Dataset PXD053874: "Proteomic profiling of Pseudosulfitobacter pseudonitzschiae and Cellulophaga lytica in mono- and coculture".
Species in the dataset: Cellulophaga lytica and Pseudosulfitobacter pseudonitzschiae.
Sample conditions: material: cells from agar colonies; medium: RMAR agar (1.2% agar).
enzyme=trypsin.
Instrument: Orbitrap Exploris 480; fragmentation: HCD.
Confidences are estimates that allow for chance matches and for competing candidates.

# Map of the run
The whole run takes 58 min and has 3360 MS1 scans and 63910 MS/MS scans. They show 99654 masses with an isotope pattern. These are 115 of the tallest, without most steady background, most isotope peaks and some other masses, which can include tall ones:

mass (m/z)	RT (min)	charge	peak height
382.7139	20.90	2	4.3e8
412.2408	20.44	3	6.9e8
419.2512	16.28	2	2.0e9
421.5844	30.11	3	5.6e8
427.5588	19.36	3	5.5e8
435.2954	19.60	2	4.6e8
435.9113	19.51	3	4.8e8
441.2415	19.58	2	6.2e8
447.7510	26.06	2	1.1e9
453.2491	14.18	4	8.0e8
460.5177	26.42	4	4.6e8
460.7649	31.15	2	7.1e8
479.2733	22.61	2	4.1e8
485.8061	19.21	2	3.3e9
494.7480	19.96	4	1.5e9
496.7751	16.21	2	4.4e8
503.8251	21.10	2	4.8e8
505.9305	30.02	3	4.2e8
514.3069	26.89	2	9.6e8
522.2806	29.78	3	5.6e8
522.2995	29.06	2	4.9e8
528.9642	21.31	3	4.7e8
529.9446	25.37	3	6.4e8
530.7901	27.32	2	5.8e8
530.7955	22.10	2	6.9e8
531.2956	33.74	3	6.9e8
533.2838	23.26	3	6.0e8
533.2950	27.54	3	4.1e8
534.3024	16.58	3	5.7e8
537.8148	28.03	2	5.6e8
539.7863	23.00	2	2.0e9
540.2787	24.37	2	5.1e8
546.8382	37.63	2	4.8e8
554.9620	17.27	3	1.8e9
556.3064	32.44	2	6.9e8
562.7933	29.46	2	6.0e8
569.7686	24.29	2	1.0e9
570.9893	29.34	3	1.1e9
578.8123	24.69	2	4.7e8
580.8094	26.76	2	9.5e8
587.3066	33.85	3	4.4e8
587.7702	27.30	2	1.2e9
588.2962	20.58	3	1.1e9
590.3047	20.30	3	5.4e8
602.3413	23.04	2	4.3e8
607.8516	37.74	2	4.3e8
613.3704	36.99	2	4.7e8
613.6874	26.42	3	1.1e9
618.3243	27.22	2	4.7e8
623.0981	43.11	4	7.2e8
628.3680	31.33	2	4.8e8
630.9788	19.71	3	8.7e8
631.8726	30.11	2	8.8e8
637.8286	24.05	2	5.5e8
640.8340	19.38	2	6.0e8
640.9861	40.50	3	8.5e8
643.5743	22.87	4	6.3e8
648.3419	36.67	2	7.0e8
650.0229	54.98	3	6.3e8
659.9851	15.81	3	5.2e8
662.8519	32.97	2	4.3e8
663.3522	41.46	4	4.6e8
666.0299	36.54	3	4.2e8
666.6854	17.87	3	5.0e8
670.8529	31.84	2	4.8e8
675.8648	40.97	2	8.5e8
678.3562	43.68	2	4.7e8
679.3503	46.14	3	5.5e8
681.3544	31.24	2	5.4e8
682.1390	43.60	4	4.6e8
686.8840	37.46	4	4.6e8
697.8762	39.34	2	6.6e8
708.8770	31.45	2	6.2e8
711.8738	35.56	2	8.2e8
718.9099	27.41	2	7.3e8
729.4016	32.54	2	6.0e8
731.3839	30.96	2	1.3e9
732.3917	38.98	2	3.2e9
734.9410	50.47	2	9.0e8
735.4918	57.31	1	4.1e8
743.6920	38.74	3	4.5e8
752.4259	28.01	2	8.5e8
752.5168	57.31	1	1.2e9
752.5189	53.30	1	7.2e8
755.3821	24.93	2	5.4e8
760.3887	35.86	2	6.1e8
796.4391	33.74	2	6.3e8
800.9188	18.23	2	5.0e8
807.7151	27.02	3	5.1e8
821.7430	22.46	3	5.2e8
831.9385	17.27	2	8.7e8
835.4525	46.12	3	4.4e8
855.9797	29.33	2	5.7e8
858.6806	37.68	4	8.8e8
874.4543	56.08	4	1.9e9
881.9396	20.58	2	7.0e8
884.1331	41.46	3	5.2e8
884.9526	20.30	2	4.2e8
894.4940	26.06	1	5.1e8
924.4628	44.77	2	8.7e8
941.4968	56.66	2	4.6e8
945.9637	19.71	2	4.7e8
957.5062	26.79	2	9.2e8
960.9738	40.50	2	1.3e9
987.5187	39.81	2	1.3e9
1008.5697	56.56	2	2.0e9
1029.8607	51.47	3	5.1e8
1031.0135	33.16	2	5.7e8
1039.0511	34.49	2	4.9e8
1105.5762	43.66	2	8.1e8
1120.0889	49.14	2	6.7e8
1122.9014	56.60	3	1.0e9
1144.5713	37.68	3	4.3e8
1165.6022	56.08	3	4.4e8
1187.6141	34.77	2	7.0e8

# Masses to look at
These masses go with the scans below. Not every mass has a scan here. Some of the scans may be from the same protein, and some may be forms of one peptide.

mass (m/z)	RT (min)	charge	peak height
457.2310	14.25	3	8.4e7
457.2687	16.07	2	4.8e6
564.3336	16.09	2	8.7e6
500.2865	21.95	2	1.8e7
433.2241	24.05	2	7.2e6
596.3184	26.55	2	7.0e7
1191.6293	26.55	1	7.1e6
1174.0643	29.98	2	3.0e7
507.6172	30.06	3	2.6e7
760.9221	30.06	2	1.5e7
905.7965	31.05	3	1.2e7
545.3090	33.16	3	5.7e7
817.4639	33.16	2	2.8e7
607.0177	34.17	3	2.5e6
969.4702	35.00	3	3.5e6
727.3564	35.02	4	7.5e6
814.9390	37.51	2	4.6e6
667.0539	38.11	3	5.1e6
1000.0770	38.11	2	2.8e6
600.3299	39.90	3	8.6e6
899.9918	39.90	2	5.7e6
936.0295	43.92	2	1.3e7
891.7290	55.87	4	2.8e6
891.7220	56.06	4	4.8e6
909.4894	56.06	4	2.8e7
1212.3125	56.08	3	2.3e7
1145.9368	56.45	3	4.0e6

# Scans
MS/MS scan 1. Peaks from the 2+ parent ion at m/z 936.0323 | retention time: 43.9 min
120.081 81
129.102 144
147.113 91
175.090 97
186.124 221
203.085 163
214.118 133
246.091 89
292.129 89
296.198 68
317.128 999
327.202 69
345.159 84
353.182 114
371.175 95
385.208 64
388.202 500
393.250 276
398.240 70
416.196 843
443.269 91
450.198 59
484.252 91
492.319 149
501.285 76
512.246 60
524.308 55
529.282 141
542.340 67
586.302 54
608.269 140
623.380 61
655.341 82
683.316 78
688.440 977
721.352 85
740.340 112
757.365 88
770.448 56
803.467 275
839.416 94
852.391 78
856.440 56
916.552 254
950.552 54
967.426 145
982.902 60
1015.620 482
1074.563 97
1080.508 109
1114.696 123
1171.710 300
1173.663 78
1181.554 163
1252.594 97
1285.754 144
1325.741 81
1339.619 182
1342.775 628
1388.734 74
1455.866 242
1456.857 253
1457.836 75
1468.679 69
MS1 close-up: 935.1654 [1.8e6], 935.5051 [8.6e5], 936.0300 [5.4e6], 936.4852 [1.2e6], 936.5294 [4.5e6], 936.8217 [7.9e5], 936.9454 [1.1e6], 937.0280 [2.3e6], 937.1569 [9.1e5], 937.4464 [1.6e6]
Peaks accounted for:
b3	317.13
y6	688.44
b4	416.20
y13	1342.78
a4	388.20
y9	1015.62
y11	1171.71
y3	393.25
y7	803.47
y8	916.55
y14 M+1	1456.86
y14	1455.87
int. NV-CO	186.12
b2	203.09
y4	492.32
y1-H2O	129.10
y12	1285.75
b5	529.28
int. NV	214.12
y10	1114.70
b8-NH3	740.34
a2	175.09
b9-NH3	839.42
int. PVVF	443.27
y1	147.11
int. MN	246.09
b8	757.37
int. MNV	345.16
y13-NH3	1325.74
Imm-F	120.08
b7-NH3	683.32
a5	501.29
int. NVI	327.20
int. PVV	296.20
b9	856.44
b6	586.30
Proposed peptides:
1. AMNVIGNGVVIDPVVFVK (confidence 99%)
Protein: Adenylosuccinate synthetase (purA, F0RH76)

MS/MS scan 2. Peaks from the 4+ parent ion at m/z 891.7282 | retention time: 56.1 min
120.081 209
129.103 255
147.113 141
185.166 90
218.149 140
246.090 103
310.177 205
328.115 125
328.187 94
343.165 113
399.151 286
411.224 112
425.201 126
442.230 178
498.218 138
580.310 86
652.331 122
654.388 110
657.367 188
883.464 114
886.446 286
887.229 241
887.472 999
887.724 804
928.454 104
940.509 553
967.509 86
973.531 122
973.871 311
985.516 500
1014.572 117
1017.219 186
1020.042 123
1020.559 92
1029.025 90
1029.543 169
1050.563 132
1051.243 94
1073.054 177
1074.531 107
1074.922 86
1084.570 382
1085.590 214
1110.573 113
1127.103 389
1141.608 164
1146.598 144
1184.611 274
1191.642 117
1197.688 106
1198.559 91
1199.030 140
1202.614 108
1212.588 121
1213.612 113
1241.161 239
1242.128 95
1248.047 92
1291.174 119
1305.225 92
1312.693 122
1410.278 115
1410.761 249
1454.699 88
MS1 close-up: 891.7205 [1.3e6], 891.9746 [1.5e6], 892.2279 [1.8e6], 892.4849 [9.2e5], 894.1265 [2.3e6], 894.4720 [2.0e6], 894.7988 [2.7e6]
Peaks accounted for:
parent-NH3^4	887.47
parent-NH3^4 M+1	887.72
y19^2	1127.10
y20^2	1184.61
y1-H2O	129.10
parent-H2O^4	887.23
y21^2	1241.16
b30^3	1085.59
Imm-F	120.08
y2	310.18
b6	657.37
y1	147.11
y3	425.20
y17-H2O^2	1020.04
y5	652.33
y10	1212.59
int. DPVV	411.22
int. VID	328.19
y17^2	1029.03
y12	1454.70
b10-NH3	967.51
Proposed peptides:
1. KAMNVIGNGVVIDPVVFVKELEGLDQFNIDYK (confidence 90%)
Protein: Adenylosuccinate synthetase (purA, F0RH76)

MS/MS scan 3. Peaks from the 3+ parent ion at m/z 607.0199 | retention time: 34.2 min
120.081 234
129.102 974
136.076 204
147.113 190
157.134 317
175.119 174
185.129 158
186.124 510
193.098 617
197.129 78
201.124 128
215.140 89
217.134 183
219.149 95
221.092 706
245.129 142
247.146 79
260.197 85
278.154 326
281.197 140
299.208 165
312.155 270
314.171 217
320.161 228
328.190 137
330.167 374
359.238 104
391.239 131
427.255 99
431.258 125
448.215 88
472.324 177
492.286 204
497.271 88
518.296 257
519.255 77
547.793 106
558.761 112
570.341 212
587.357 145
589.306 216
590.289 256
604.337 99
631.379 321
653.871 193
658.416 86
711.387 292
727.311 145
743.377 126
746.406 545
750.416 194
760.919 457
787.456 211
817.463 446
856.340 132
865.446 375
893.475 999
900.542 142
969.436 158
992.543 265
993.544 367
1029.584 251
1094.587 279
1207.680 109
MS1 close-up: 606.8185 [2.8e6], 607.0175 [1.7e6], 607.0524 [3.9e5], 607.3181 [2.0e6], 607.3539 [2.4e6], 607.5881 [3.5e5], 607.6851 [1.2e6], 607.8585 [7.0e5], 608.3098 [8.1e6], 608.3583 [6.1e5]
Peaks accounted for:
b2	186.12
y13^2	760.92
y14^2	817.46
y7	865.45
y8	993.54
y12^2	711.39
y9	1094.59
int. VDV	314.17
b14^2	787.46
Imm-Y	136.08
y6	750.42
y11^2	653.87
y4	472.32
y1	175.12
b3	299.21
y5	587.36
b3-H2O	281.20
int. IVD	328.19
y10	1207.68
y9^2	547.79
y3	359.24
y10^2	604.34
int. IVDV	427.26
y8^2	497.27
Proposed peptides:
1. GKIVDVLTKDYDIIAR (confidence 99%)
Protein: Adenylosuccinate synthetase (purA, F0RH76)

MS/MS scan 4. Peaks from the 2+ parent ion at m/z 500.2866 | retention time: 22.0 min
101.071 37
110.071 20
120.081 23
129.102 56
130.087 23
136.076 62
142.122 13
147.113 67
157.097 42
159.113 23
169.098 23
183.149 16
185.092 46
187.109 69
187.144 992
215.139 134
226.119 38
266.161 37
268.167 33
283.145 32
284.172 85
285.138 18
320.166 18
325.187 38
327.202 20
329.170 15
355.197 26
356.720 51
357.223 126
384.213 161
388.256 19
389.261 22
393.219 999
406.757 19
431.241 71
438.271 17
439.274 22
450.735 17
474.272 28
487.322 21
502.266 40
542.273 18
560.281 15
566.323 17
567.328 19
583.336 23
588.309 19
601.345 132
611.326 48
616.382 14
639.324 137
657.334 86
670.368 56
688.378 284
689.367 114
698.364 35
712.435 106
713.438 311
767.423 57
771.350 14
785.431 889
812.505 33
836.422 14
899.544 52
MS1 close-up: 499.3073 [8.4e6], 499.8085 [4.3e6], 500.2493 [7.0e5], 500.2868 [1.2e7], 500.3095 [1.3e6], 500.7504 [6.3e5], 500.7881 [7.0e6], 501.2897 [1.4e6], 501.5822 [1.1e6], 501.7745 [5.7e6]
Peaks accounted for:
y7^2	393.22
a2	187.14
y7	785.43
y6	688.38
y7-H2O^2	384.21
int. PSGIFH	639.32
b2	215.14
y5	601.35
y2	284.17
y3	431.24
y1	147.11
y7-H2O	767.42
y6-H2O	670.37
y1-H2O	129.10
int. PS	185.09
int. PS-CO	157.10
int. PSGIF	502.27
y2-H2O	266.16
int. IPSG	355.20
y1-NH3	130.09
Imm-F	120.08
Imm-H	110.07
Proposed peptides:
1. TIPSGIFHK (confidence 99%)
Protein: Adenylosuccinate synthetase (purA, F0RH76)

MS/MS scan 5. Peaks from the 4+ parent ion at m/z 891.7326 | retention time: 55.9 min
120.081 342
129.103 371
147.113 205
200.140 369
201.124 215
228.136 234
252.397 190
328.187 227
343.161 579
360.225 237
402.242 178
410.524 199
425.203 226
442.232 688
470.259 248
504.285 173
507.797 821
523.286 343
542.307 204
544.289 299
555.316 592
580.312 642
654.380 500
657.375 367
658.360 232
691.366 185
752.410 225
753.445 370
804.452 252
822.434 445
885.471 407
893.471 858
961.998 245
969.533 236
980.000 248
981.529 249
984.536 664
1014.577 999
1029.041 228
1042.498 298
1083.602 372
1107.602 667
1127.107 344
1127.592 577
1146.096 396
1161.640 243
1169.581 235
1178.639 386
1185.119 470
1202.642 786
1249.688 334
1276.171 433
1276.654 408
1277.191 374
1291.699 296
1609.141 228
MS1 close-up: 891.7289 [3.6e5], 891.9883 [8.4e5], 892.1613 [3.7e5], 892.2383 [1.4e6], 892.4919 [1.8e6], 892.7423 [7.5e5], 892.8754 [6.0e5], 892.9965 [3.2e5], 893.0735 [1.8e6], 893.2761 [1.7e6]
The same precursor as scan 2 and at about the same time. Shared peaks include scan 2's b6, y1, y3, y17^2 and y19^2.
Peaks accounted for:
b10	984.54
int. NID	343.16
b9	885.47
b11	1083.60
y1-H2O	129.10
b2	200.14
b6	657.38
y19^2	1127.11
Imm-F	120.08
b5	544.29
y8	1042.50
y17^2	1029.04
int. VID	328.19
y3	425.20
y1	147.11
b11^2	542.31
int. FVKE	504.29
Proposed peptides:
1. KAMNVIGNGVVIDPVVFVKELEGLDQFNIDYK (confidence 90%)
Protein: Adenylosuccinate synthetase (purA, F0RH76)

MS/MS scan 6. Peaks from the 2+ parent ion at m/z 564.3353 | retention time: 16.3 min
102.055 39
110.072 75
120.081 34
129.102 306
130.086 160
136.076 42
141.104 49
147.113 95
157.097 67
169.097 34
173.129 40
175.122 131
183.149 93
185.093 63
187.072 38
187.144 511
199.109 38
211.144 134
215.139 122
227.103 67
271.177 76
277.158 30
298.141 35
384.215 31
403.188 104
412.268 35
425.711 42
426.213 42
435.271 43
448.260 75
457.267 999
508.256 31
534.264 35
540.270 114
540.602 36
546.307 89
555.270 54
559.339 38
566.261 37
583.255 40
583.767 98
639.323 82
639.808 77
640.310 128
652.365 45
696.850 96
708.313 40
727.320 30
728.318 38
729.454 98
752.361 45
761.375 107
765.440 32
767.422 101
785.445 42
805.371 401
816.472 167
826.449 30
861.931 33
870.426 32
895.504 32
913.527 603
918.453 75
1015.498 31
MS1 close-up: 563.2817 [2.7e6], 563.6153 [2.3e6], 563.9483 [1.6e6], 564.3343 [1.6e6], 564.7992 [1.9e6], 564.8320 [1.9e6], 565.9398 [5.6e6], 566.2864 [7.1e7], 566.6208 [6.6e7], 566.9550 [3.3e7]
Compared with scan 4, the neutral mass is about 128.10 Da heavier. The peaks in common include that scan's b2 and y1. Moved by the same mass, divided by the ion's charge: scan 4's y2 to 412.27 (y3 here), y3 to 559.34 (y4 here), y6 to 816.47 (y7 here), y7 to 913.53 (y8 here), y7^2 to 457.27 (y8^2 here).
Peaks accounted for:
y8^2	457.27
y8	913.53
a2	187.14
y1-H2O	129.10
y7	816.47
y1-NH3	130.09
int. IP	211.14
b2	215.14
y1	147.11
int. IP-CO	183.15
int. PSGIFH	639.32
y8-H2O^2	448.26
Imm-H	110.07
int. PS-CO	157.10
int. PS	185.09
y4	559.34
y3	412.27
Imm-F	120.08
Proposed peptides:
1. TIPSGIFHKK (confidence 99%)
Protein: Adenylosuccinate synthetase (purA, F0RH76)

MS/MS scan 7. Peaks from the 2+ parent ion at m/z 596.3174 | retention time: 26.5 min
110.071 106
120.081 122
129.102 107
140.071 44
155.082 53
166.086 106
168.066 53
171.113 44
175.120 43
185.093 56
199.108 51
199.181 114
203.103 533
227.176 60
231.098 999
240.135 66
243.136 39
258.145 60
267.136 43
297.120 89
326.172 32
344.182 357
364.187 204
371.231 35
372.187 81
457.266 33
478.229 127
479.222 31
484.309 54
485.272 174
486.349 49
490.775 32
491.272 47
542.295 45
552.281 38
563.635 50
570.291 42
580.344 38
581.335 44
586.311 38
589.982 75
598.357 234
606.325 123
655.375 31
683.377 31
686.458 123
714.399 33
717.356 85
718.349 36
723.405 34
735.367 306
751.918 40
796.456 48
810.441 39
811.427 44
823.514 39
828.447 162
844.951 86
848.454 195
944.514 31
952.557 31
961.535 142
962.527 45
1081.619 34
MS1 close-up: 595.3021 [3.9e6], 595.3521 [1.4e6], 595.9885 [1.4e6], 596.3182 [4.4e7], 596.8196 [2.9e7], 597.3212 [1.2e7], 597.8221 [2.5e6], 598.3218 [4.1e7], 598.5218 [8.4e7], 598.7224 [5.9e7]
Peaks accounted for:
b2	231.10
a2	203.10
b3	344.18
y6	735.37
y3	364.19
y7	848.45
int. IEKN	485.27
b7	828.45
y8	961.54
y4	478.23
y5	606.33
Imm-F	120.08
int. LI-CO	199.18
y1	166.09
y6-H2O	717.36
int. EKN	372.19
int. EK-H2O	240.14
int. LI	227.18
int. EK	258.15
int. LIEK	484.31
int. PT	199.11
b7-NH3	811.43
int. PT-CO	171.11
y2	267.14
int. EL	243.14
b7-H2O	810.44
b5	586.31
int. IEK	371.23
b4	457.27
b6	714.40
b3-H2O	326.17
y8-NH3	944.51
Proposed peptides:
1. TELIEKNPTF (confidence 99%)
Protein: Cellulase (Celly_0269, F0RH66)

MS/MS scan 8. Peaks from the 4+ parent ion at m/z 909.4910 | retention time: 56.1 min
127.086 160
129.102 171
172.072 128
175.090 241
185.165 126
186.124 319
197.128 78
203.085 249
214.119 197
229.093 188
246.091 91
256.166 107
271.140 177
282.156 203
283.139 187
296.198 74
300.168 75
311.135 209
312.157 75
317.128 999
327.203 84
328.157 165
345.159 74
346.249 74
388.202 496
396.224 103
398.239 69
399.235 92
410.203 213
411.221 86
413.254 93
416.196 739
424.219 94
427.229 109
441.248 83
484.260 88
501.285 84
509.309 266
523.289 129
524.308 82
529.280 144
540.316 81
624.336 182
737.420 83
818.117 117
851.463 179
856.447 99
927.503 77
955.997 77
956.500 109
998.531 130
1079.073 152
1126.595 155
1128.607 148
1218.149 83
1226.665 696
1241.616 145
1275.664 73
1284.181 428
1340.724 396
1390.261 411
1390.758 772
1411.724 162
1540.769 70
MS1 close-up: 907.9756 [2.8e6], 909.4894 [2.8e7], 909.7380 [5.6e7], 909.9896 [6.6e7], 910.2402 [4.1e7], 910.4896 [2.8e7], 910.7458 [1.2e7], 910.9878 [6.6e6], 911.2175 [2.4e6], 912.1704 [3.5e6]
Against scan 1, the neutral mass is about 1763.88 Da heavier. Shared peaks include that scan's b2, b3, b4 and b5.
Peaks accounted for:
b3	317.13
y24^2 M+1	1390.76
b4	416.20
y21^2	1226.67
a4	388.20
y22^2	1284.18
y24^2	1390.26
y23^2	1340.72
int. NV-CO	186.12
y4	509.31
b2	203.09
a2	175.09
int. NV	214.12
int. GNG	229.09
y5	624.34
y7	851.46
int. NGV	271.14
y1-H2O	129.10
y12	1411.72
y9	1126.60
y18^2	1079.07
y19^2	1128.61
y10	1241.62
b5	529.28
y8	998.53
int. GN	172.07
y21^3	818.12
y16^2 M+1	956.50
int. GVV	256.17
int. MN	246.09
int. DPVV	411.22
int. NVI	327.20
a5	501.29
y6	737.42
y21-NH3^2	1218.15
int. PV	197.13
y16^2	956.00
int. DPV	312.16
int. MNV	345.16
y3	346.25
int. PVV	296.20
y22-NH3^2	1275.66
y13	1540.77
Proposed peptides:
1. AMNVIGNGVVIDPVVFVKELEGLDQFNIDYKAK (confidence 99%)
Protein: Adenylosuccinate synthetase (purA, F0RH76)

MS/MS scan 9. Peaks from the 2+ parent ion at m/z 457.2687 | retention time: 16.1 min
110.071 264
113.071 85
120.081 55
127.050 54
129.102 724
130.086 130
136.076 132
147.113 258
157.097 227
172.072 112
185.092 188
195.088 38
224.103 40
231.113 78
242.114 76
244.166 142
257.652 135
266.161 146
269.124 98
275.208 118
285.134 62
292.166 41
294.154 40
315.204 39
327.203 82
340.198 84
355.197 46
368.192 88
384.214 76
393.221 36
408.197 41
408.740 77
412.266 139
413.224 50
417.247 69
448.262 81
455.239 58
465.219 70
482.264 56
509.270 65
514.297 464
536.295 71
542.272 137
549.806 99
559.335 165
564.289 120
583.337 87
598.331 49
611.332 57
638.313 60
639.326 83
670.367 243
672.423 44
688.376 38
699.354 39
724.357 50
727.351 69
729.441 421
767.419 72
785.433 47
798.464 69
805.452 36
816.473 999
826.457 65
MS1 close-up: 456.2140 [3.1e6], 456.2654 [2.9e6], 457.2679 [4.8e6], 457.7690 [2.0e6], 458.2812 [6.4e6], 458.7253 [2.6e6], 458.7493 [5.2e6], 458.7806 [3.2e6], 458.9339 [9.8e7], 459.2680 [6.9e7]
Relative to scan 6, the neutral mass is about 214.13 Da lighter. Recurring here: that scan's y1, y3, y4 and y7.
Peaks accounted for:
y7	816.47
y1-H2O	129.10
y6	729.44
Imm-H	110.07
y1	147.11
a2	157.10
b2	185.09
y4	559.34
int. HK	266.16
y3	412.27
y1-NH3	130.09
y2	275.21
b6	639.33
a4	327.20
parent-H2O^2	448.26
y7^2	408.74
b3	242.11
b7^2	384.21
b7	767.42
y7-H2O	798.46
int. FH	285.13
int. GIFH	455.24
a6	611.33
Imm-F	120.08
b4	355.20
y5	672.42
b3-H2O	224.10
Proposed peptides:
1. PSGIFHKK (confidence 99%)
Protein: Adenylosuccinate synthetase (purA, F0RH76)

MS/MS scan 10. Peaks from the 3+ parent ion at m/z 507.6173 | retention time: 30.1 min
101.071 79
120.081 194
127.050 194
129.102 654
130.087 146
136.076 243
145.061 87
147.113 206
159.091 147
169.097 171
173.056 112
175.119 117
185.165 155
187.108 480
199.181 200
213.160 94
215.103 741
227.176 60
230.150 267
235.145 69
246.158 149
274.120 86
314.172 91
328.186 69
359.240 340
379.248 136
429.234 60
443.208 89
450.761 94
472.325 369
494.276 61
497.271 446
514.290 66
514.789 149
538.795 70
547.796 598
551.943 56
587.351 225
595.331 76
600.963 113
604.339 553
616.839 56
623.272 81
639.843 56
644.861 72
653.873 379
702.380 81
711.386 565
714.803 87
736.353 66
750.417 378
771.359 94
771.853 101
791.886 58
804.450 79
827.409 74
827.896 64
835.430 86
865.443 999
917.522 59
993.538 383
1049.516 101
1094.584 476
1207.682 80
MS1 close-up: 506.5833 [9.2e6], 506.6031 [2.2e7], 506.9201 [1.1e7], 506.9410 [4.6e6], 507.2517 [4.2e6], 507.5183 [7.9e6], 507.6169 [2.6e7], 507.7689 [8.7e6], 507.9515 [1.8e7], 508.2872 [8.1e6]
Relative to scan 3, the neutral mass is about 298.21 Da lighter. Recurring here: that scan's y7, y8, y8^2, y9, y9^2, y10^2, y11^2 and y12^2.
Peaks accounted for:
y7	865.44
b2	215.10
y9^2	547.80
y12^2	711.39
y10^2	604.34
a2	187.11
y9	1094.58
y8^2	497.27
y8	993.54
y11^2	653.87
y6	750.42
y4	472.33
y3	359.24
int. TK	230.15
Imm-Y	136.08
y5	587.35
int. II-CO	199.18
int. VL-CO	185.17
y2	246.16
y1	175.12
b9	1049.52
int. VL	213.16
b3	314.17
y12-H2O^2	702.38
y10-H2O^2	595.33
y11-H2O^2	644.86
y9-H2O^2	538.80
int. DVL	328.19
int. II	227.18
int. DVLT	429.23
Proposed peptides:
1. VDVLTKDYDIIAR (confidence 99%)
Protein: Adenylosuccinate synthetase (purA, F0RH76)

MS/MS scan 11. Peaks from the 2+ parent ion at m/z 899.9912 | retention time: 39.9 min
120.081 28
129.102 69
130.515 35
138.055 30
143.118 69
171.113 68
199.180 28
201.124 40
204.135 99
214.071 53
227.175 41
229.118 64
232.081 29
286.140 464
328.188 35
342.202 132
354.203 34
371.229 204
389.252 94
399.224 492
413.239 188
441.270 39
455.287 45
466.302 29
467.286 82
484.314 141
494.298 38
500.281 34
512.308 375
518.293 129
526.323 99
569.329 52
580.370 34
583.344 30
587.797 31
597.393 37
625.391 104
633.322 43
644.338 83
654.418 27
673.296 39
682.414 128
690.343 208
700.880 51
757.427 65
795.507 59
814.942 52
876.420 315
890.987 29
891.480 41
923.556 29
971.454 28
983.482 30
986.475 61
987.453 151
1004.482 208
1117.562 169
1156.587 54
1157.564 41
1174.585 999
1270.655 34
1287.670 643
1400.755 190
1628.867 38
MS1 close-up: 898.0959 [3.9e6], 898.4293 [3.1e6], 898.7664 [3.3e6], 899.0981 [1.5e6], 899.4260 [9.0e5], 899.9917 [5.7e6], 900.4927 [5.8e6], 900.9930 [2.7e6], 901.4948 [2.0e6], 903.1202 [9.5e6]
Peaks accounted for:
y11	1174.59
y12	1287.67
b4	399.22
b3	286.14
b5	512.31
y8	876.42
y7	690.34
y9	1004.48
a4	371.23
y13	1400.76
y10	1117.56
y9-NH3	987.45
a5	484.31
int. DLL	342.20
y5	518.29
b7	682.41
b6	625.39
y2	204.14
y4	389.25
y12^2	644.34
y1-H2O	129.10
a2	143.12
b2	171.11
y14^2	757.43
int. DL	229.12
y9-H2O	986.48
y15^2	814.94
y13^2	700.88
int. DLLL	455.29
y6	633.32
parent-NH3^2	891.48
y11-NH3	1157.56
int. LL	227.18
int. DL-CO	201.12
int. VDLL	441.27
y15	1628.87
b5-H2O	494.30
a6	597.39
int. VDL	328.19
y5-H2O	500.28
y11^2	587.80
parent-H2O^2	890.99
b9	923.56
int. LL-CO	199.18
a7	654.42
Proposed peptides:
1. AVDLLLGLQWGDEGKGK (confidence 99%)
Protein: Adenylosuccinate synthetase (purA, F0RH76)

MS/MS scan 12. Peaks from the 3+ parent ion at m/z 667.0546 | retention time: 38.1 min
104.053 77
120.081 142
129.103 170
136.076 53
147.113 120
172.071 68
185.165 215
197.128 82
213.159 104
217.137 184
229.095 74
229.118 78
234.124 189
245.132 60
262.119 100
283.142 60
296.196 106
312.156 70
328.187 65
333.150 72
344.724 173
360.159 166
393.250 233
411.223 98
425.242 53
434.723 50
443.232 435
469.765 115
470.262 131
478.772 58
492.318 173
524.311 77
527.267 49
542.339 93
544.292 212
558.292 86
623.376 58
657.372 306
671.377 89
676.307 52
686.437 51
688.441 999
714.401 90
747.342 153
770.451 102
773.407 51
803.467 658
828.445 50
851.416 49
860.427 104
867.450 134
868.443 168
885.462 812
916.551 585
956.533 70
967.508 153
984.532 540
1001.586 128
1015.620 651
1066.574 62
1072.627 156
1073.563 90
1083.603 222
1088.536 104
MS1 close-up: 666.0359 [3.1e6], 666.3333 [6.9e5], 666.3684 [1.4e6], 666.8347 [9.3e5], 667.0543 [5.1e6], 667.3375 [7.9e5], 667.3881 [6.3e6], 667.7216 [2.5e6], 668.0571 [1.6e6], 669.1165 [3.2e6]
Compared with scan 1, this peptide measures about 128.09 Da heavier. The peaks in common include scan 1's y1, y3, y4, y6, y7, y8 and y9. Shifted by that mass: that scan's b4 to 544.29 (b5 here), b5 to 657.37 (b6 here), b6 to 714.40 (b7 here), b8 to 885.46 (b9 here), b9 to 984.53 (b10 here).
Peaks accounted for:
y6	688.44
b9	885.46
y7	803.47
y9	1015.62
y8	916.55
b10	984.53
b9^2	443.23
b6	657.37
y3	393.25
b11	1083.60
int. VI-CO	185.17
b5	544.29
y6^2	344.72
y4	492.32
y1-H2O	129.10
b9-NH3	868.44
b10-NH3	967.51
Imm-F	120.08
b9-H2O	867.45
y1	147.11
y5^2	296.20
int. VI	213.16
int. DPVV	411.22
b7	714.40
y3^2	197.13
int. ID	229.12
Imm-M	104.05
int. GNG	229.10
int. DPV	312.16
a10	956.53
int. GN	172.07
int. VID	328.19
b11-NH3	1066.57
int. VIDP	425.24
b8	828.45
b9-NH3^2	434.72
b5-NH3	527.27
Proposed peptides:
1. KAMNVIGNGVVIDPVVFVK (confidence 99%)
Protein: Adenylosuccinate synthetase (purA, F0RH76)

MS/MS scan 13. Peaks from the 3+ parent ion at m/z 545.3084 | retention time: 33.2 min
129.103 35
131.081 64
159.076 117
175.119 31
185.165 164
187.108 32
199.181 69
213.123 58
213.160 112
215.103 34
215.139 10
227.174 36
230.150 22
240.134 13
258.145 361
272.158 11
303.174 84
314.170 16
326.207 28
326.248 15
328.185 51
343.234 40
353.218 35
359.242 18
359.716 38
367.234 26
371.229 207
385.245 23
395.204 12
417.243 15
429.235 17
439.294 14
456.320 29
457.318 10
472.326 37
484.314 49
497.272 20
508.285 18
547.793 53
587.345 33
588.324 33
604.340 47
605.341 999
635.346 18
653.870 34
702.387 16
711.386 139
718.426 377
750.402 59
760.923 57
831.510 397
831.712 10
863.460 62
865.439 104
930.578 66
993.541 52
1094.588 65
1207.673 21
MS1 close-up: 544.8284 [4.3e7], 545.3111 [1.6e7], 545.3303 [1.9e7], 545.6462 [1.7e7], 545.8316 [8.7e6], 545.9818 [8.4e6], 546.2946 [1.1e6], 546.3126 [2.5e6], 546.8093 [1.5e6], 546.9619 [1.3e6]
Compared with scan 10, this peptide measures about 113.07 Da heavier. Shared peaks include scan 10's y7, y8, y8^2, y9, y9^2, y10^2, y11^2 and y12^2. Shifted by that mass: scan 10's b2 to 328.19 (b3 here).
Peaks accounted for:
a2	185.17
y12^2	711.39
b2	213.16
y7	865.44
y9	1094.59
y6	750.40
y13^2	760.92
y9^2	547.79
y8	993.54
b3	328.19
y10^2	604.34
int. LTK	343.23
y4	472.33
y11^2	653.87
y5	587.35
y1	175.12
b7^2	385.25
y10	1207.67
y8^2	497.27
y3	359.24
int. DVLT	429.24
int. VDV	314.17
y12-H2O^2	702.39
Proposed peptides:
1. IVDVLTKDYDIIAR (confidence 90%)
Protein: Adenylosuccinate synthetase (purA, F0RH76)
Looks chimeric with: SAVLLPLGYR, charge 2, m/z 544.83; its peaks: b2 159.08, b3 258.15, b4 371.23, y3 395.20, b5 484.31, y4 508.29, y5 605.34, y6 718.43, y7 831.51, y8 930.58

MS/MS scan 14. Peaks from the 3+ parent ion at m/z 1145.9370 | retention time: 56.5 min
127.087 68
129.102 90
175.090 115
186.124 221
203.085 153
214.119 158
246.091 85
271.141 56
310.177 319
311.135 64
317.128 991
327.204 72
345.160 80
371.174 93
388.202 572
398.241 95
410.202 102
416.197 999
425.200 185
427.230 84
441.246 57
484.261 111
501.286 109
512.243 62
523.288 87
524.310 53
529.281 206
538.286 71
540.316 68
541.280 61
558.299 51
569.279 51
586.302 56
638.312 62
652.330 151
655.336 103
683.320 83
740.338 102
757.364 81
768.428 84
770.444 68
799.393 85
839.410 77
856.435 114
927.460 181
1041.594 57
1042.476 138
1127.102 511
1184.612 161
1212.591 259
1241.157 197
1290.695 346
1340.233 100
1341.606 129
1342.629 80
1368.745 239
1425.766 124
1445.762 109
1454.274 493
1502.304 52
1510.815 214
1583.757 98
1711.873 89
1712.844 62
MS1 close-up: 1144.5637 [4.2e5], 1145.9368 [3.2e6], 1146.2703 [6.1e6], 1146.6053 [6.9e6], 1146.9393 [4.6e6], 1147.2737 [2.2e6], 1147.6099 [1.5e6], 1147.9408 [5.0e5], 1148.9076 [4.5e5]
Relative to scan 2, the neutral mass is about 128.09 Da lighter. Recurring here: scan 2's y2, y3, y5, y10, y19^2, y20^2 and y21^2. Shifted by that mass: scan 2's b6 to 529.28 (b5 here).
Peaks accounted for:
b4	416.20
b3	317.13
a4	388.20
y19^2	1127.10
y26^2	1454.27
y22^2	1290.70
y2	310.18
y10	1212.59
y24^2	1368.75
int. NV-CO	186.12
y27^2	1510.82
b5	529.28
y21^2	1241.16
y3	425.20
y7	927.46
y20^2	1184.61
int. NV	214.12
b2	203.09
y5	652.33
y8	1042.48
y11	1341.61
y25^2	1425.77
a2	175.09
b9	856.44
a5	501.29
y26-NH3^2	1445.76
b8-NH3	740.34
y23^2	1340.23
y13	1583.76
y1-H2O	129.10
y14	1711.87
int. MN	246.09
y6	799.39
b7-NH3	683.32
b8	757.36
int. MNV	345.16
b9-NH3	839.41
int. NVI	327.20
y4	538.29
b6	586.30
int. NGV	271.14
y27-NH3^2	1502.30
b6-NH3	569.28
Proposed peptides:
1. AMNVIGNGVVIDPVVFVKELEGLDQFNIDYK (confidence 99%)
Protein: Adenylosuccinate synthetase (purA, F0RH76)

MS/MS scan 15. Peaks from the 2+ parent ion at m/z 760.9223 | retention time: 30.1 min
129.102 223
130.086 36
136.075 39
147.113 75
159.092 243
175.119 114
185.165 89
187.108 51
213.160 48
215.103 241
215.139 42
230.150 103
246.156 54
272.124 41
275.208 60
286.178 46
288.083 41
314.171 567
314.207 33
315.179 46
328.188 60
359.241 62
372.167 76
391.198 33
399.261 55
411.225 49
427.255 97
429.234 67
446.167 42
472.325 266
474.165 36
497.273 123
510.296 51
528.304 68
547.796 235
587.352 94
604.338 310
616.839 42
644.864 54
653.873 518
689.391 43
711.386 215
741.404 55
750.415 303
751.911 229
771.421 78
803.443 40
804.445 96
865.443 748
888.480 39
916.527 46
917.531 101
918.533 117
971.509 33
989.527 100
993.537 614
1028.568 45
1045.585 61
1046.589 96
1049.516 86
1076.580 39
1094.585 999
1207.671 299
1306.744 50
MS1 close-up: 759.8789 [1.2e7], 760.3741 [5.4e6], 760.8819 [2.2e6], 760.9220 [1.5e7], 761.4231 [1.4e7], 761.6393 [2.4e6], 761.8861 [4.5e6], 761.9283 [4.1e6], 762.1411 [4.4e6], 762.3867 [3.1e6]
The same neutral mass as scan 10, in a different charge state and at about the same time. The peaks in common include that scan's y7, y8, y8^2, y9, y9^2, y10^2, y11^2 and y12^2.
Peaks accounted for:
y9	1094.59
y7	865.44
y8	993.54
b3	314.17
y11^2	653.87
y10^2	604.34
y6	750.42
y10	1207.67
y4	472.33
b2	215.10
y9^2	547.80
parent-H2O^2	751.91
y12^2	711.39
y8^2	497.27
y1	175.12
int. TK	230.15
b4	427.26
y5	587.35
int. VL-CO	185.17
b9	1049.52
b7	771.42
b5	528.30
int. DVLT	429.23
y3	359.24
int. DVL	328.19
a4	399.26
y2	246.16
y11-H2O^2	644.86
b5-H2O	510.30
a2	187.11
y11	1306.74
int. VL	213.16
a3	286.18
int. LT	215.14
y9-H2O	1076.58
Imm-Y	136.08
int. VLT	314.21
Proposed peptides:
1. VDVLTKDYDIIAR (confidence 99%)
Protein: Adenylosuccinate synthetase (purA, F0RH76)

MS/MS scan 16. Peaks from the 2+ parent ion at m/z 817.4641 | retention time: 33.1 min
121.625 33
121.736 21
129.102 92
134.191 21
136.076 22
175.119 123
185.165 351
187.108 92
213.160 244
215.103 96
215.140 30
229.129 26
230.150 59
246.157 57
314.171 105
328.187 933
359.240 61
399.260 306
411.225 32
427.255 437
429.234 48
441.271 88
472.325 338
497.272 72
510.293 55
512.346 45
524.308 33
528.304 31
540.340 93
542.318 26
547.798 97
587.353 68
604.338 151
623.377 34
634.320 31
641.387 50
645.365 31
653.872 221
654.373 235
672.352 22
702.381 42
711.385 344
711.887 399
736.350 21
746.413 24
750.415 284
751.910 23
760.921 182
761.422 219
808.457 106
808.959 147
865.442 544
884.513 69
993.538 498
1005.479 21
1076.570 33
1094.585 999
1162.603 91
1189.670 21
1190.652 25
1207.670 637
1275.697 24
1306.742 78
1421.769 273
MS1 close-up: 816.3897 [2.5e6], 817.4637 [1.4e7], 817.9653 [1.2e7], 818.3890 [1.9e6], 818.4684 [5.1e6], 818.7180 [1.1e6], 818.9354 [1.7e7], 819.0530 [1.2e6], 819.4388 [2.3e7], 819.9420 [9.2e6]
The same neutral mass as scan 13, at another charge and at about the same time. Recurring here: scan 13's y8^2, y9, y9^2, y10, y10^2, y11^2, y12^2 and y13^2.
Peaks accounted for:
y9	1094.59
b3	328.19
y10	1207.67
y7	865.44
y8	993.54
b4	427.26
y12^2 M+1	711.89
a2	185.17
y12^2	711.39
y4	472.33
a4	399.26
y6	750.42
y12	1421.77
b2	213.16
y11^2 M+1	654.37
y11^2	653.87
y13^2 M+1	761.42
y13^2	760.92
y10^2	604.34
parent-H2O^2 M+1	808.96
y1	175.12
parent-H2O^2	808.46
int. VDV	314.17
y9^2	547.80
int. VD	215.10
b5	540.34
int. VD-CO	187.11
b10	1162.60
y11	1306.74
y8^2	497.27
b8	884.51
y5	587.35
y3	359.24
int. TK	230.15
y2	246.16
b6	641.39
int. DVLT	429.23
a5	512.35
y12-H2O^2	702.38
b6-H2O	623.38
y9-H2O	1076.57
y11-NH3^2	645.37
int. LT	215.14
y2-NH3	229.13
y10-NH3	1190.65
y13-H2O^2	751.91
Imm-Y	136.08
Proposed peptides:
1. IVDVLTKDYDIIAR (confidence 99%)
Protein: Adenylosuccinate synthetase (purA, F0RH76)

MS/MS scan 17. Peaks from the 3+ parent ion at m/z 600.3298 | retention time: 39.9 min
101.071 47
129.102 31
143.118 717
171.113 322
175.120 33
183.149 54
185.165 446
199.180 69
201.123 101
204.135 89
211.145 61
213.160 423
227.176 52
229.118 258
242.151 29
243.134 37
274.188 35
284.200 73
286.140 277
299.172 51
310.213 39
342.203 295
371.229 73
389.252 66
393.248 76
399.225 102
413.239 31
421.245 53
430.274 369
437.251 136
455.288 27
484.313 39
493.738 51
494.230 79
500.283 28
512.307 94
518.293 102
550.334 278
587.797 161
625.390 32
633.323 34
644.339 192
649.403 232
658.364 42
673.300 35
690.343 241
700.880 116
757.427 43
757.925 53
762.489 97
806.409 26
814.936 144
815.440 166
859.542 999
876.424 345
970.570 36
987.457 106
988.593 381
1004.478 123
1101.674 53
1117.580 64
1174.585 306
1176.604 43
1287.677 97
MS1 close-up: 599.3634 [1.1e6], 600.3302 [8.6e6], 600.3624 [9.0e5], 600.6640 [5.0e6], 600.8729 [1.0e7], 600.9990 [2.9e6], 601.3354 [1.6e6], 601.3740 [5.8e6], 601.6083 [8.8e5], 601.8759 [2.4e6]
Same neutral mass as scan 11, in a different charge state and at about the same time. Shared peaks include that scan's y9, y11, y11^2, y12, y12^2, y13^2, y14^2 and y15^2.
Peaks accounted for:
a2	143.12
y8	876.42
b2	171.11
y11	1174.59
b3	286.14
int. DL	229.12
y7	690.34
y12^2	644.34
y15^2 M+1	815.44
y11^2	587.80
y15^2	814.94
y9	1004.48
y13^2	700.88
y9-NH3	987.46
b4	399.23
y5	518.29
int. DL-CO	201.12
y12	1287.68
b5	512.31
y2	204.14
y9-NH3^2	494.23
int. LLG	284.20
a4	371.23
int. LL-CO	199.18
y4	389.25
y14^2 M+1	757.93
int. LL	227.18
y9-H2O^2	493.74
int. GLQ	299.17
Imm-Q	101.07
y14^2	757.43
a5	484.31
y6	633.32
b6	625.39
y1-H2O	129.10
int. LQ	242.15
y5-H2O	500.28
int. DLLL	455.29
Proposed peptides:
1. AVDLLLGLQWGDEGKGK (confidence 99%)
Protein: Adenylosuccinate synthetase (purA, F0RH76)
Looks chimeric with: VLEPLVLYVR, charge 2, m/z 600.87; its peaks: y1 175.12, b2 213.16, y2 274.19, b3 342.20, y3 437.25, y4 550.33, y5 649.40, y6 762.49, y7 859.54, y9 1101.67

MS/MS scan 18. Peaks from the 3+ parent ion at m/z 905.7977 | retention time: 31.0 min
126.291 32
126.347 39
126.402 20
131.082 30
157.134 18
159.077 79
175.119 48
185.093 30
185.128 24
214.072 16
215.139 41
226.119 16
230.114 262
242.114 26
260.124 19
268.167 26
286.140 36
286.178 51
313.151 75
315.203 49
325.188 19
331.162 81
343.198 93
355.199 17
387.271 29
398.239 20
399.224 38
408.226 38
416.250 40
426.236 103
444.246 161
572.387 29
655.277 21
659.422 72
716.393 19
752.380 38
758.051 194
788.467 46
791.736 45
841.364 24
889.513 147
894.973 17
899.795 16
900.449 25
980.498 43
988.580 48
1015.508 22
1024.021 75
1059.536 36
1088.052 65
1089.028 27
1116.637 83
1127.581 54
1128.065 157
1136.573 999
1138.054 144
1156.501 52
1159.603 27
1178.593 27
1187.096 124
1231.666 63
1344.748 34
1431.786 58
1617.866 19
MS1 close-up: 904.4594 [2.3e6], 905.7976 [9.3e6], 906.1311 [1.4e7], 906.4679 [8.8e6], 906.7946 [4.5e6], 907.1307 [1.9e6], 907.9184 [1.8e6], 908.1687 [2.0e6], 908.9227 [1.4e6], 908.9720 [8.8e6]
Peaks accounted for:
y22^2	1136.57
b3	230.11
b5	444.25
y22-NH3^2	1128.07
y8	889.51
y23^2	1187.10
b5-H2O	426.24
b4	343.20
y10	1116.64
b2	159.08
int. PGAS	313.15
y19^2	1024.02
y6	659.42
y21^2	1088.05
y11	1231.67
y13	1431.79
int. ALT	286.18
a4	315.20
y9	988.58
y1	175.12
y7	788.47
y18^2	980.50
int. LT	215.14
a5	416.25
y20^2	1059.54
y12	1344.75
a2	131.08
y3	387.27
y5	572.39
y23-NH3^2	1178.59
int. ALT-H2O	268.17
int. AL	185.13
y19-NH3^2	1015.51
y13^2	716.39
b4-H2O	325.19
y14	1617.87
int. AL-CO	157.13
y16^2	894.97
parent-H2O^3	899.80
int. PGA	226.12
Proposed peptides:
1. SAALTPGASGNGNWSLDQVTESGKLVR (confidence 99%)
Protein: Cellulase (Celly_0269, F0RH66)

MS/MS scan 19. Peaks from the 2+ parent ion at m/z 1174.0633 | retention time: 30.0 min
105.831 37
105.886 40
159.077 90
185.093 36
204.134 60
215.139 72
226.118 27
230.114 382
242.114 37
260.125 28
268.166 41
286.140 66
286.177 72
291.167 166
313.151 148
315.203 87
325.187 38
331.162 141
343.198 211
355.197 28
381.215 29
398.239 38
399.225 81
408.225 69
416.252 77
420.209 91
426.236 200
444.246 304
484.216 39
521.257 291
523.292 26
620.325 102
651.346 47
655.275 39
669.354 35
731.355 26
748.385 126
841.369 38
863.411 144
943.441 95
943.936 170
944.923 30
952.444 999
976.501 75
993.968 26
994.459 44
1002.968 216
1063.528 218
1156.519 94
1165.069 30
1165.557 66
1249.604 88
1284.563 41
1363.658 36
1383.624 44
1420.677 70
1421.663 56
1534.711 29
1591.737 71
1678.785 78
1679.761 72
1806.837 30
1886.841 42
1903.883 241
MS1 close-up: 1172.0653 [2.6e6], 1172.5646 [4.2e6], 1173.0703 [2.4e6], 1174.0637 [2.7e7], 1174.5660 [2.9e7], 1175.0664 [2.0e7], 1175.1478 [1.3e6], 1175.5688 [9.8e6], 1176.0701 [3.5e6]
Against scan 18, this peptide measures about 368.26 Da lighter. The peaks in common include that scan's b2, b3, b4 and b5. Moved by the same mass: that scan's y5 to 204.13 (y2 here), y6 to 291.17 (y3 here), y7 to 420.21 (y4 here), y8 to 521.26 (y5 here), y9 to 620.33 (y6 here).
Peaks accounted for:
y19^2	952.44
b3	230.11
b5	444.25
y5	521.26
y19	1903.88
y10	1063.53
y20^2	1002.97
b4	343.20
b5-H2O	426.24
y19-NH3^2	943.94
y3	291.17
int. PGAS	313.15
y8	863.41
y7	748.39
y6	620.33
y19-H2O^2	943.44
y4	420.21
b2	159.08
y11	1249.60
a4	315.20
a5	416.25
y9	976.50
int. LT	215.14
int. ALT	286.18
y15	1591.74
y13	1420.68
parent-NH3^2	1165.56
y2	204.13
b8-H2O	651.35
y20-NH3^2	994.46
y19-NH3	1886.84
int. ALT-H2O	268.17
int. PGASGN	484.22
b4-H2O	325.19
y12	1363.66
b8	669.35
y18	1806.84
y14	1534.71
int. PGA	226.12
b6-H2O	523.29
y7-NH3	731.36
y20-H2O^2	993.97
Proposed peptides:
1. SAALTPGASGNGNWSLDQVTESGK (confidence 99%)
Protein: Cellulase (Celly_0269, F0RH66)

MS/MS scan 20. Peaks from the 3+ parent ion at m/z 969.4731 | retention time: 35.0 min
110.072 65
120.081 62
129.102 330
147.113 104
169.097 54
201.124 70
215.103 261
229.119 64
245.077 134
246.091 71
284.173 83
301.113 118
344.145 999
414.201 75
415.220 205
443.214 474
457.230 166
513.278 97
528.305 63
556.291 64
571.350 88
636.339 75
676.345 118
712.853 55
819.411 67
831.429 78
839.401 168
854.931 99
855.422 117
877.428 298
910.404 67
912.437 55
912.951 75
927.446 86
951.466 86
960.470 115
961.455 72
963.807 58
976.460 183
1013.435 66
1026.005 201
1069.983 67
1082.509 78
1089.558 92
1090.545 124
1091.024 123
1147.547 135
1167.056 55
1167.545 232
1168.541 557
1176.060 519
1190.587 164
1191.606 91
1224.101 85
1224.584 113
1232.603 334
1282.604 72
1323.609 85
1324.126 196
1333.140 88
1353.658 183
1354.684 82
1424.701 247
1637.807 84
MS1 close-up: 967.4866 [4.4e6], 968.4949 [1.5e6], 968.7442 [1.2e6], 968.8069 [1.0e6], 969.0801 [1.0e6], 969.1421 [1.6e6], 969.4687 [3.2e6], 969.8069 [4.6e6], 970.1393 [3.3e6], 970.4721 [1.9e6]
Peaks accounted for:
b3	344.15
y21^2	1176.06
b4	443.21
y22^2	1232.60
y1-H2O	129.10
b2	215.10
y12	1424.70
y21-NH3^2	1167.55
a4	415.22
y18^2	1026.01
y11	1353.66
y8	976.46
y7	839.40
int. DEVI	457.23
y10	1190.59
y20^2	1147.55
int. DE	245.08
int. GNE	301.11
y6	676.35
y17-H2O^2	960.47
b22-NH3^2	1224.58
y1	147.11
y15^2	854.93
y5	513.28
y9	1089.56
b9-H2O	951.47
y14	1637.81
y2	284.17
int. IGNE	414.20
int. EV-CO	201.12
y14^2	819.41
Imm-H	110.07
b5	556.29
int. EV	229.12
a5	528.31
parent-NH3^3	963.81
y12^2	712.85
y21-H2O^2	1167.06
y16^2	912.44
Proposed peptides:
1. VDEVIGNEINDANVAYTLHYYAASHK (confidence 99%)
Protein: Cellulase (Celly_0269, F0RH66)

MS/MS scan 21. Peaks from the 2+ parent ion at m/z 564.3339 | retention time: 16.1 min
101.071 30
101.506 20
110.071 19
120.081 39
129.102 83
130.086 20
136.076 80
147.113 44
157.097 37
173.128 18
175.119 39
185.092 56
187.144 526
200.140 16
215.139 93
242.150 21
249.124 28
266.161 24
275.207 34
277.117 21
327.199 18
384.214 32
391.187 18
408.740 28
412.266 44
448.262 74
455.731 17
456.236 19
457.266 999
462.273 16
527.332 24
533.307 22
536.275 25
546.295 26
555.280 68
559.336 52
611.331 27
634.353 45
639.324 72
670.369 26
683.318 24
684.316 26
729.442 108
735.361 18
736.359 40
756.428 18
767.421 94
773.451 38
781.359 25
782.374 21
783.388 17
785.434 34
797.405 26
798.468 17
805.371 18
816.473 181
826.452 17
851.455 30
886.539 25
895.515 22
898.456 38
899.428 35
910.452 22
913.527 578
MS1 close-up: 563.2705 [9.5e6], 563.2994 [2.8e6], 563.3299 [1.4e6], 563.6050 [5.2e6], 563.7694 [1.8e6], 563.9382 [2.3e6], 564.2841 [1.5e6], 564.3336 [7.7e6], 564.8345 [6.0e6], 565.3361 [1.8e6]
Same precursor as scan 6 and at about the same time. The peaks in common include that scan's b2, y1, y3, y4, y7, y8 and y8^2.
Peaks accounted for:
y8^2	457.27
y8	913.53
a2	187.14
y7	816.47
y6	729.44
b2	215.14
y1-H2O	129.10
y8-H2O^2	448.26
int. PSGIFH	639.32
int. PS	185.09
y4	559.34
y1	147.11
y3	412.27
Imm-F	120.08
int. PS-CO	157.10
y2	275.21
y7^2	408.74
int. HK	266.16
y8-H2O	895.52
y1-NH3	130.09
Imm-H	110.07
y7-H2O	798.47
Proposed peptides:
1. TIPSGIFHKK (confidence 99%)
Protein: Adenylosuccinate synthetase (purA, F0RH76)

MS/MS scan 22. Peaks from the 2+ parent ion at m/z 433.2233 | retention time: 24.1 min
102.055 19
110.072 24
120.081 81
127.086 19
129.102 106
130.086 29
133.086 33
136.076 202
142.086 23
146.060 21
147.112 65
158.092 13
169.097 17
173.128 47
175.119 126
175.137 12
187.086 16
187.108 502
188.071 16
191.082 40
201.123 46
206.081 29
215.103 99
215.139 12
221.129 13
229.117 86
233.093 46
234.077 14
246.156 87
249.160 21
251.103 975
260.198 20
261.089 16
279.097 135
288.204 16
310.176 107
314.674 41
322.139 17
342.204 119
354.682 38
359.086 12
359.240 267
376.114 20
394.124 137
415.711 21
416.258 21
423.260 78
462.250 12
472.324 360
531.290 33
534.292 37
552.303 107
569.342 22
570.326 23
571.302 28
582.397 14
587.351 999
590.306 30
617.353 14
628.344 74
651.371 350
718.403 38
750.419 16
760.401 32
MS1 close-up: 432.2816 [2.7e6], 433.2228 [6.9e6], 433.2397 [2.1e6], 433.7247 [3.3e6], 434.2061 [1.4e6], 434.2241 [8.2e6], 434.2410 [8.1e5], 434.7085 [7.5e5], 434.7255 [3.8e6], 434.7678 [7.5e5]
Against scan 15, the neutral mass is about 655.40 Da lighter. Shared peaks include scan 15's y1, y2, y3, y4, y5 and y6. Moved by the same mass: that scan's b9 to 394.12 (b3 here).
Peaks accounted for:
y5	587.35
a2	251.10
y4	472.32
y3	359.24
Imm-Y	136.08
b3	394.12
b2	279.10
y1	175.12
int. DII	342.20
y2	246.16
int. DI	229.12
int. DI-CO	201.12
y5-NH3	570.33
y5-H2O	569.34
b3-H2O	376.11
y6	750.42
b2-H2O	261.09
y1-NH3	158.09
Proposed peptides:
1. DYDIIAR (confidence 90%)
Protein: Adenylosuccinate synthetase (purA, F0RH76)

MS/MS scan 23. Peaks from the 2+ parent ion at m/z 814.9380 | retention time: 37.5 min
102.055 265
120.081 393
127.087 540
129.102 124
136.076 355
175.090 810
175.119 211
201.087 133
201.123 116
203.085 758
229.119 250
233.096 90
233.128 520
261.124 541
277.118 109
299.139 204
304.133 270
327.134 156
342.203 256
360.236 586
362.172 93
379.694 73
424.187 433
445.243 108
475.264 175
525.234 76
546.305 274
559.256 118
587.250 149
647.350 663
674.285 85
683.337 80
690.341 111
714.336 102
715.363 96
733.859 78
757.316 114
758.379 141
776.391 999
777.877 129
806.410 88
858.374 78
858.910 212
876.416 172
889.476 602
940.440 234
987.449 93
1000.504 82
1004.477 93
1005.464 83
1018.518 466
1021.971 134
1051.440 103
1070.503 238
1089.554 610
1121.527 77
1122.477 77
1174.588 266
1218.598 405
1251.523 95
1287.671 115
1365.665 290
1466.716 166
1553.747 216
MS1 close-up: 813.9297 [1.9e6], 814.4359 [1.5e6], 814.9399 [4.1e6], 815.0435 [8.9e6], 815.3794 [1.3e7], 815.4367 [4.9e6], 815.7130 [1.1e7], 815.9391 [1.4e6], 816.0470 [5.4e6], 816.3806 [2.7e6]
Against scan 17, this peptide measures about 170.11 Da lighter. The peaks in common include scan 17's y7, y8, y9, y11 and y12. Moved by the same mass: that scan's b4 to 229.12 (b2 here), b5 to 342.20 (b3 here).
Peaks accounted for:
y11	1174.59
Imm-E	102.06
b3	342.20
b2	229.12
y8	876.42
y1-H2O	129.10
a2	201.12
y12	1287.67
y7	690.34
y9	1004.48
y9-NH3	987.45
Proposed peptides:
1. DLLLGLQWGDEGKGK (confidence 85%)
2. something unlisted (confidence 15%)
Protein: Adenylosuccinate synthetase (purA, F0RH76)

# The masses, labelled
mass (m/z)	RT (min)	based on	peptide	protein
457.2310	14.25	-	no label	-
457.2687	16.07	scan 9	PSGIFHKK	purA
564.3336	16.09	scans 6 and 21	TIPSGIFHKK	purA
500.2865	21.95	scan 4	TIPSGIFHK	purA
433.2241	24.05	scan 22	DYDIIAR	purA
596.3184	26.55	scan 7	TELIEKNPTF	Cellulase (F0RH66)
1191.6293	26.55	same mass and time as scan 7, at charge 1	TELIEKNPTF	Cellulase (F0RH66)
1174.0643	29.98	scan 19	SAALTPGASGNGNWSLDQVTESGK	Cellulase (F0RH66)
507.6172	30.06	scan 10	VDVLTKDYDIIAR	purA
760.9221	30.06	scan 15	VDVLTKDYDIIAR	purA
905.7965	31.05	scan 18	SAALTPGASGNGNWSLDQVTESGKLVR	Cellulase (F0RH66)
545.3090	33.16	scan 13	IVDVLTKDYDIIAR	purA
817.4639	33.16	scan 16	IVDVLTKDYDIIAR	purA
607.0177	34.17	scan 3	GKIVDVLTKDYDIIAR	purA
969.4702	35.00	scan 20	VDEVIGNEINDANVAYTLHYYAASHK	Cellulase (F0RH66)
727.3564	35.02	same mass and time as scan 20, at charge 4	VDEVIGNEINDANVAYTLHYYAASHK	Cellulase (F0RH66)
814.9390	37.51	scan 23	DLLLGLQWGDEGKGK	purA
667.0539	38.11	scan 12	KAMNVIGNGVVIDPVVFVK	purA
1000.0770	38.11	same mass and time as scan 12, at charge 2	KAMNVIGNGVVIDPVVFVK	purA
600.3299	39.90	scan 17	AVDLLLGLQWGDEGKGK	purA
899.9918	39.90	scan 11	AVDLLLGLQWGDEGKGK	purA
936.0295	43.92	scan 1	AMNVIGNGVVIDPVVFVK	purA
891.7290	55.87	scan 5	KAMNVIGNGVVIDPVVFVKELEGLDQFNIDYK	purA
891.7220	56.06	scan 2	KAMNVIGNGVVIDPVVFVKELEGLDQFNIDYK	purA
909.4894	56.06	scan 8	AMNVIGNGVVIDPVVFVKELEGLDQFNIDYKAK	purA
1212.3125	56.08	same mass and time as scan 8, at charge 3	AMNVIGNGVVIDPVVFVKELEGLDQFNIDYKAK	purA
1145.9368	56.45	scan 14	AMNVIGNGVVIDPVVFVKELEGLDQFNIDYK	purA

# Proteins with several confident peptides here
- Scans 1, 2, 3, 4, 5, 6, 8, 9, 10, 11, 12, 13, 14, 15, 16, 17, 21, 22 and 23: 14 peptides of Adenylosuccinate synthetase (purA, F0RH76). These scans cover residues 2-32 and 54-96 of its 423 residues.
- Scans 7, 18, 19 and 20: 4 peptides of Cellulase (Celly_0269, F0RH66). These scans cover residues 233-258 and 322-358 of its 358 residues.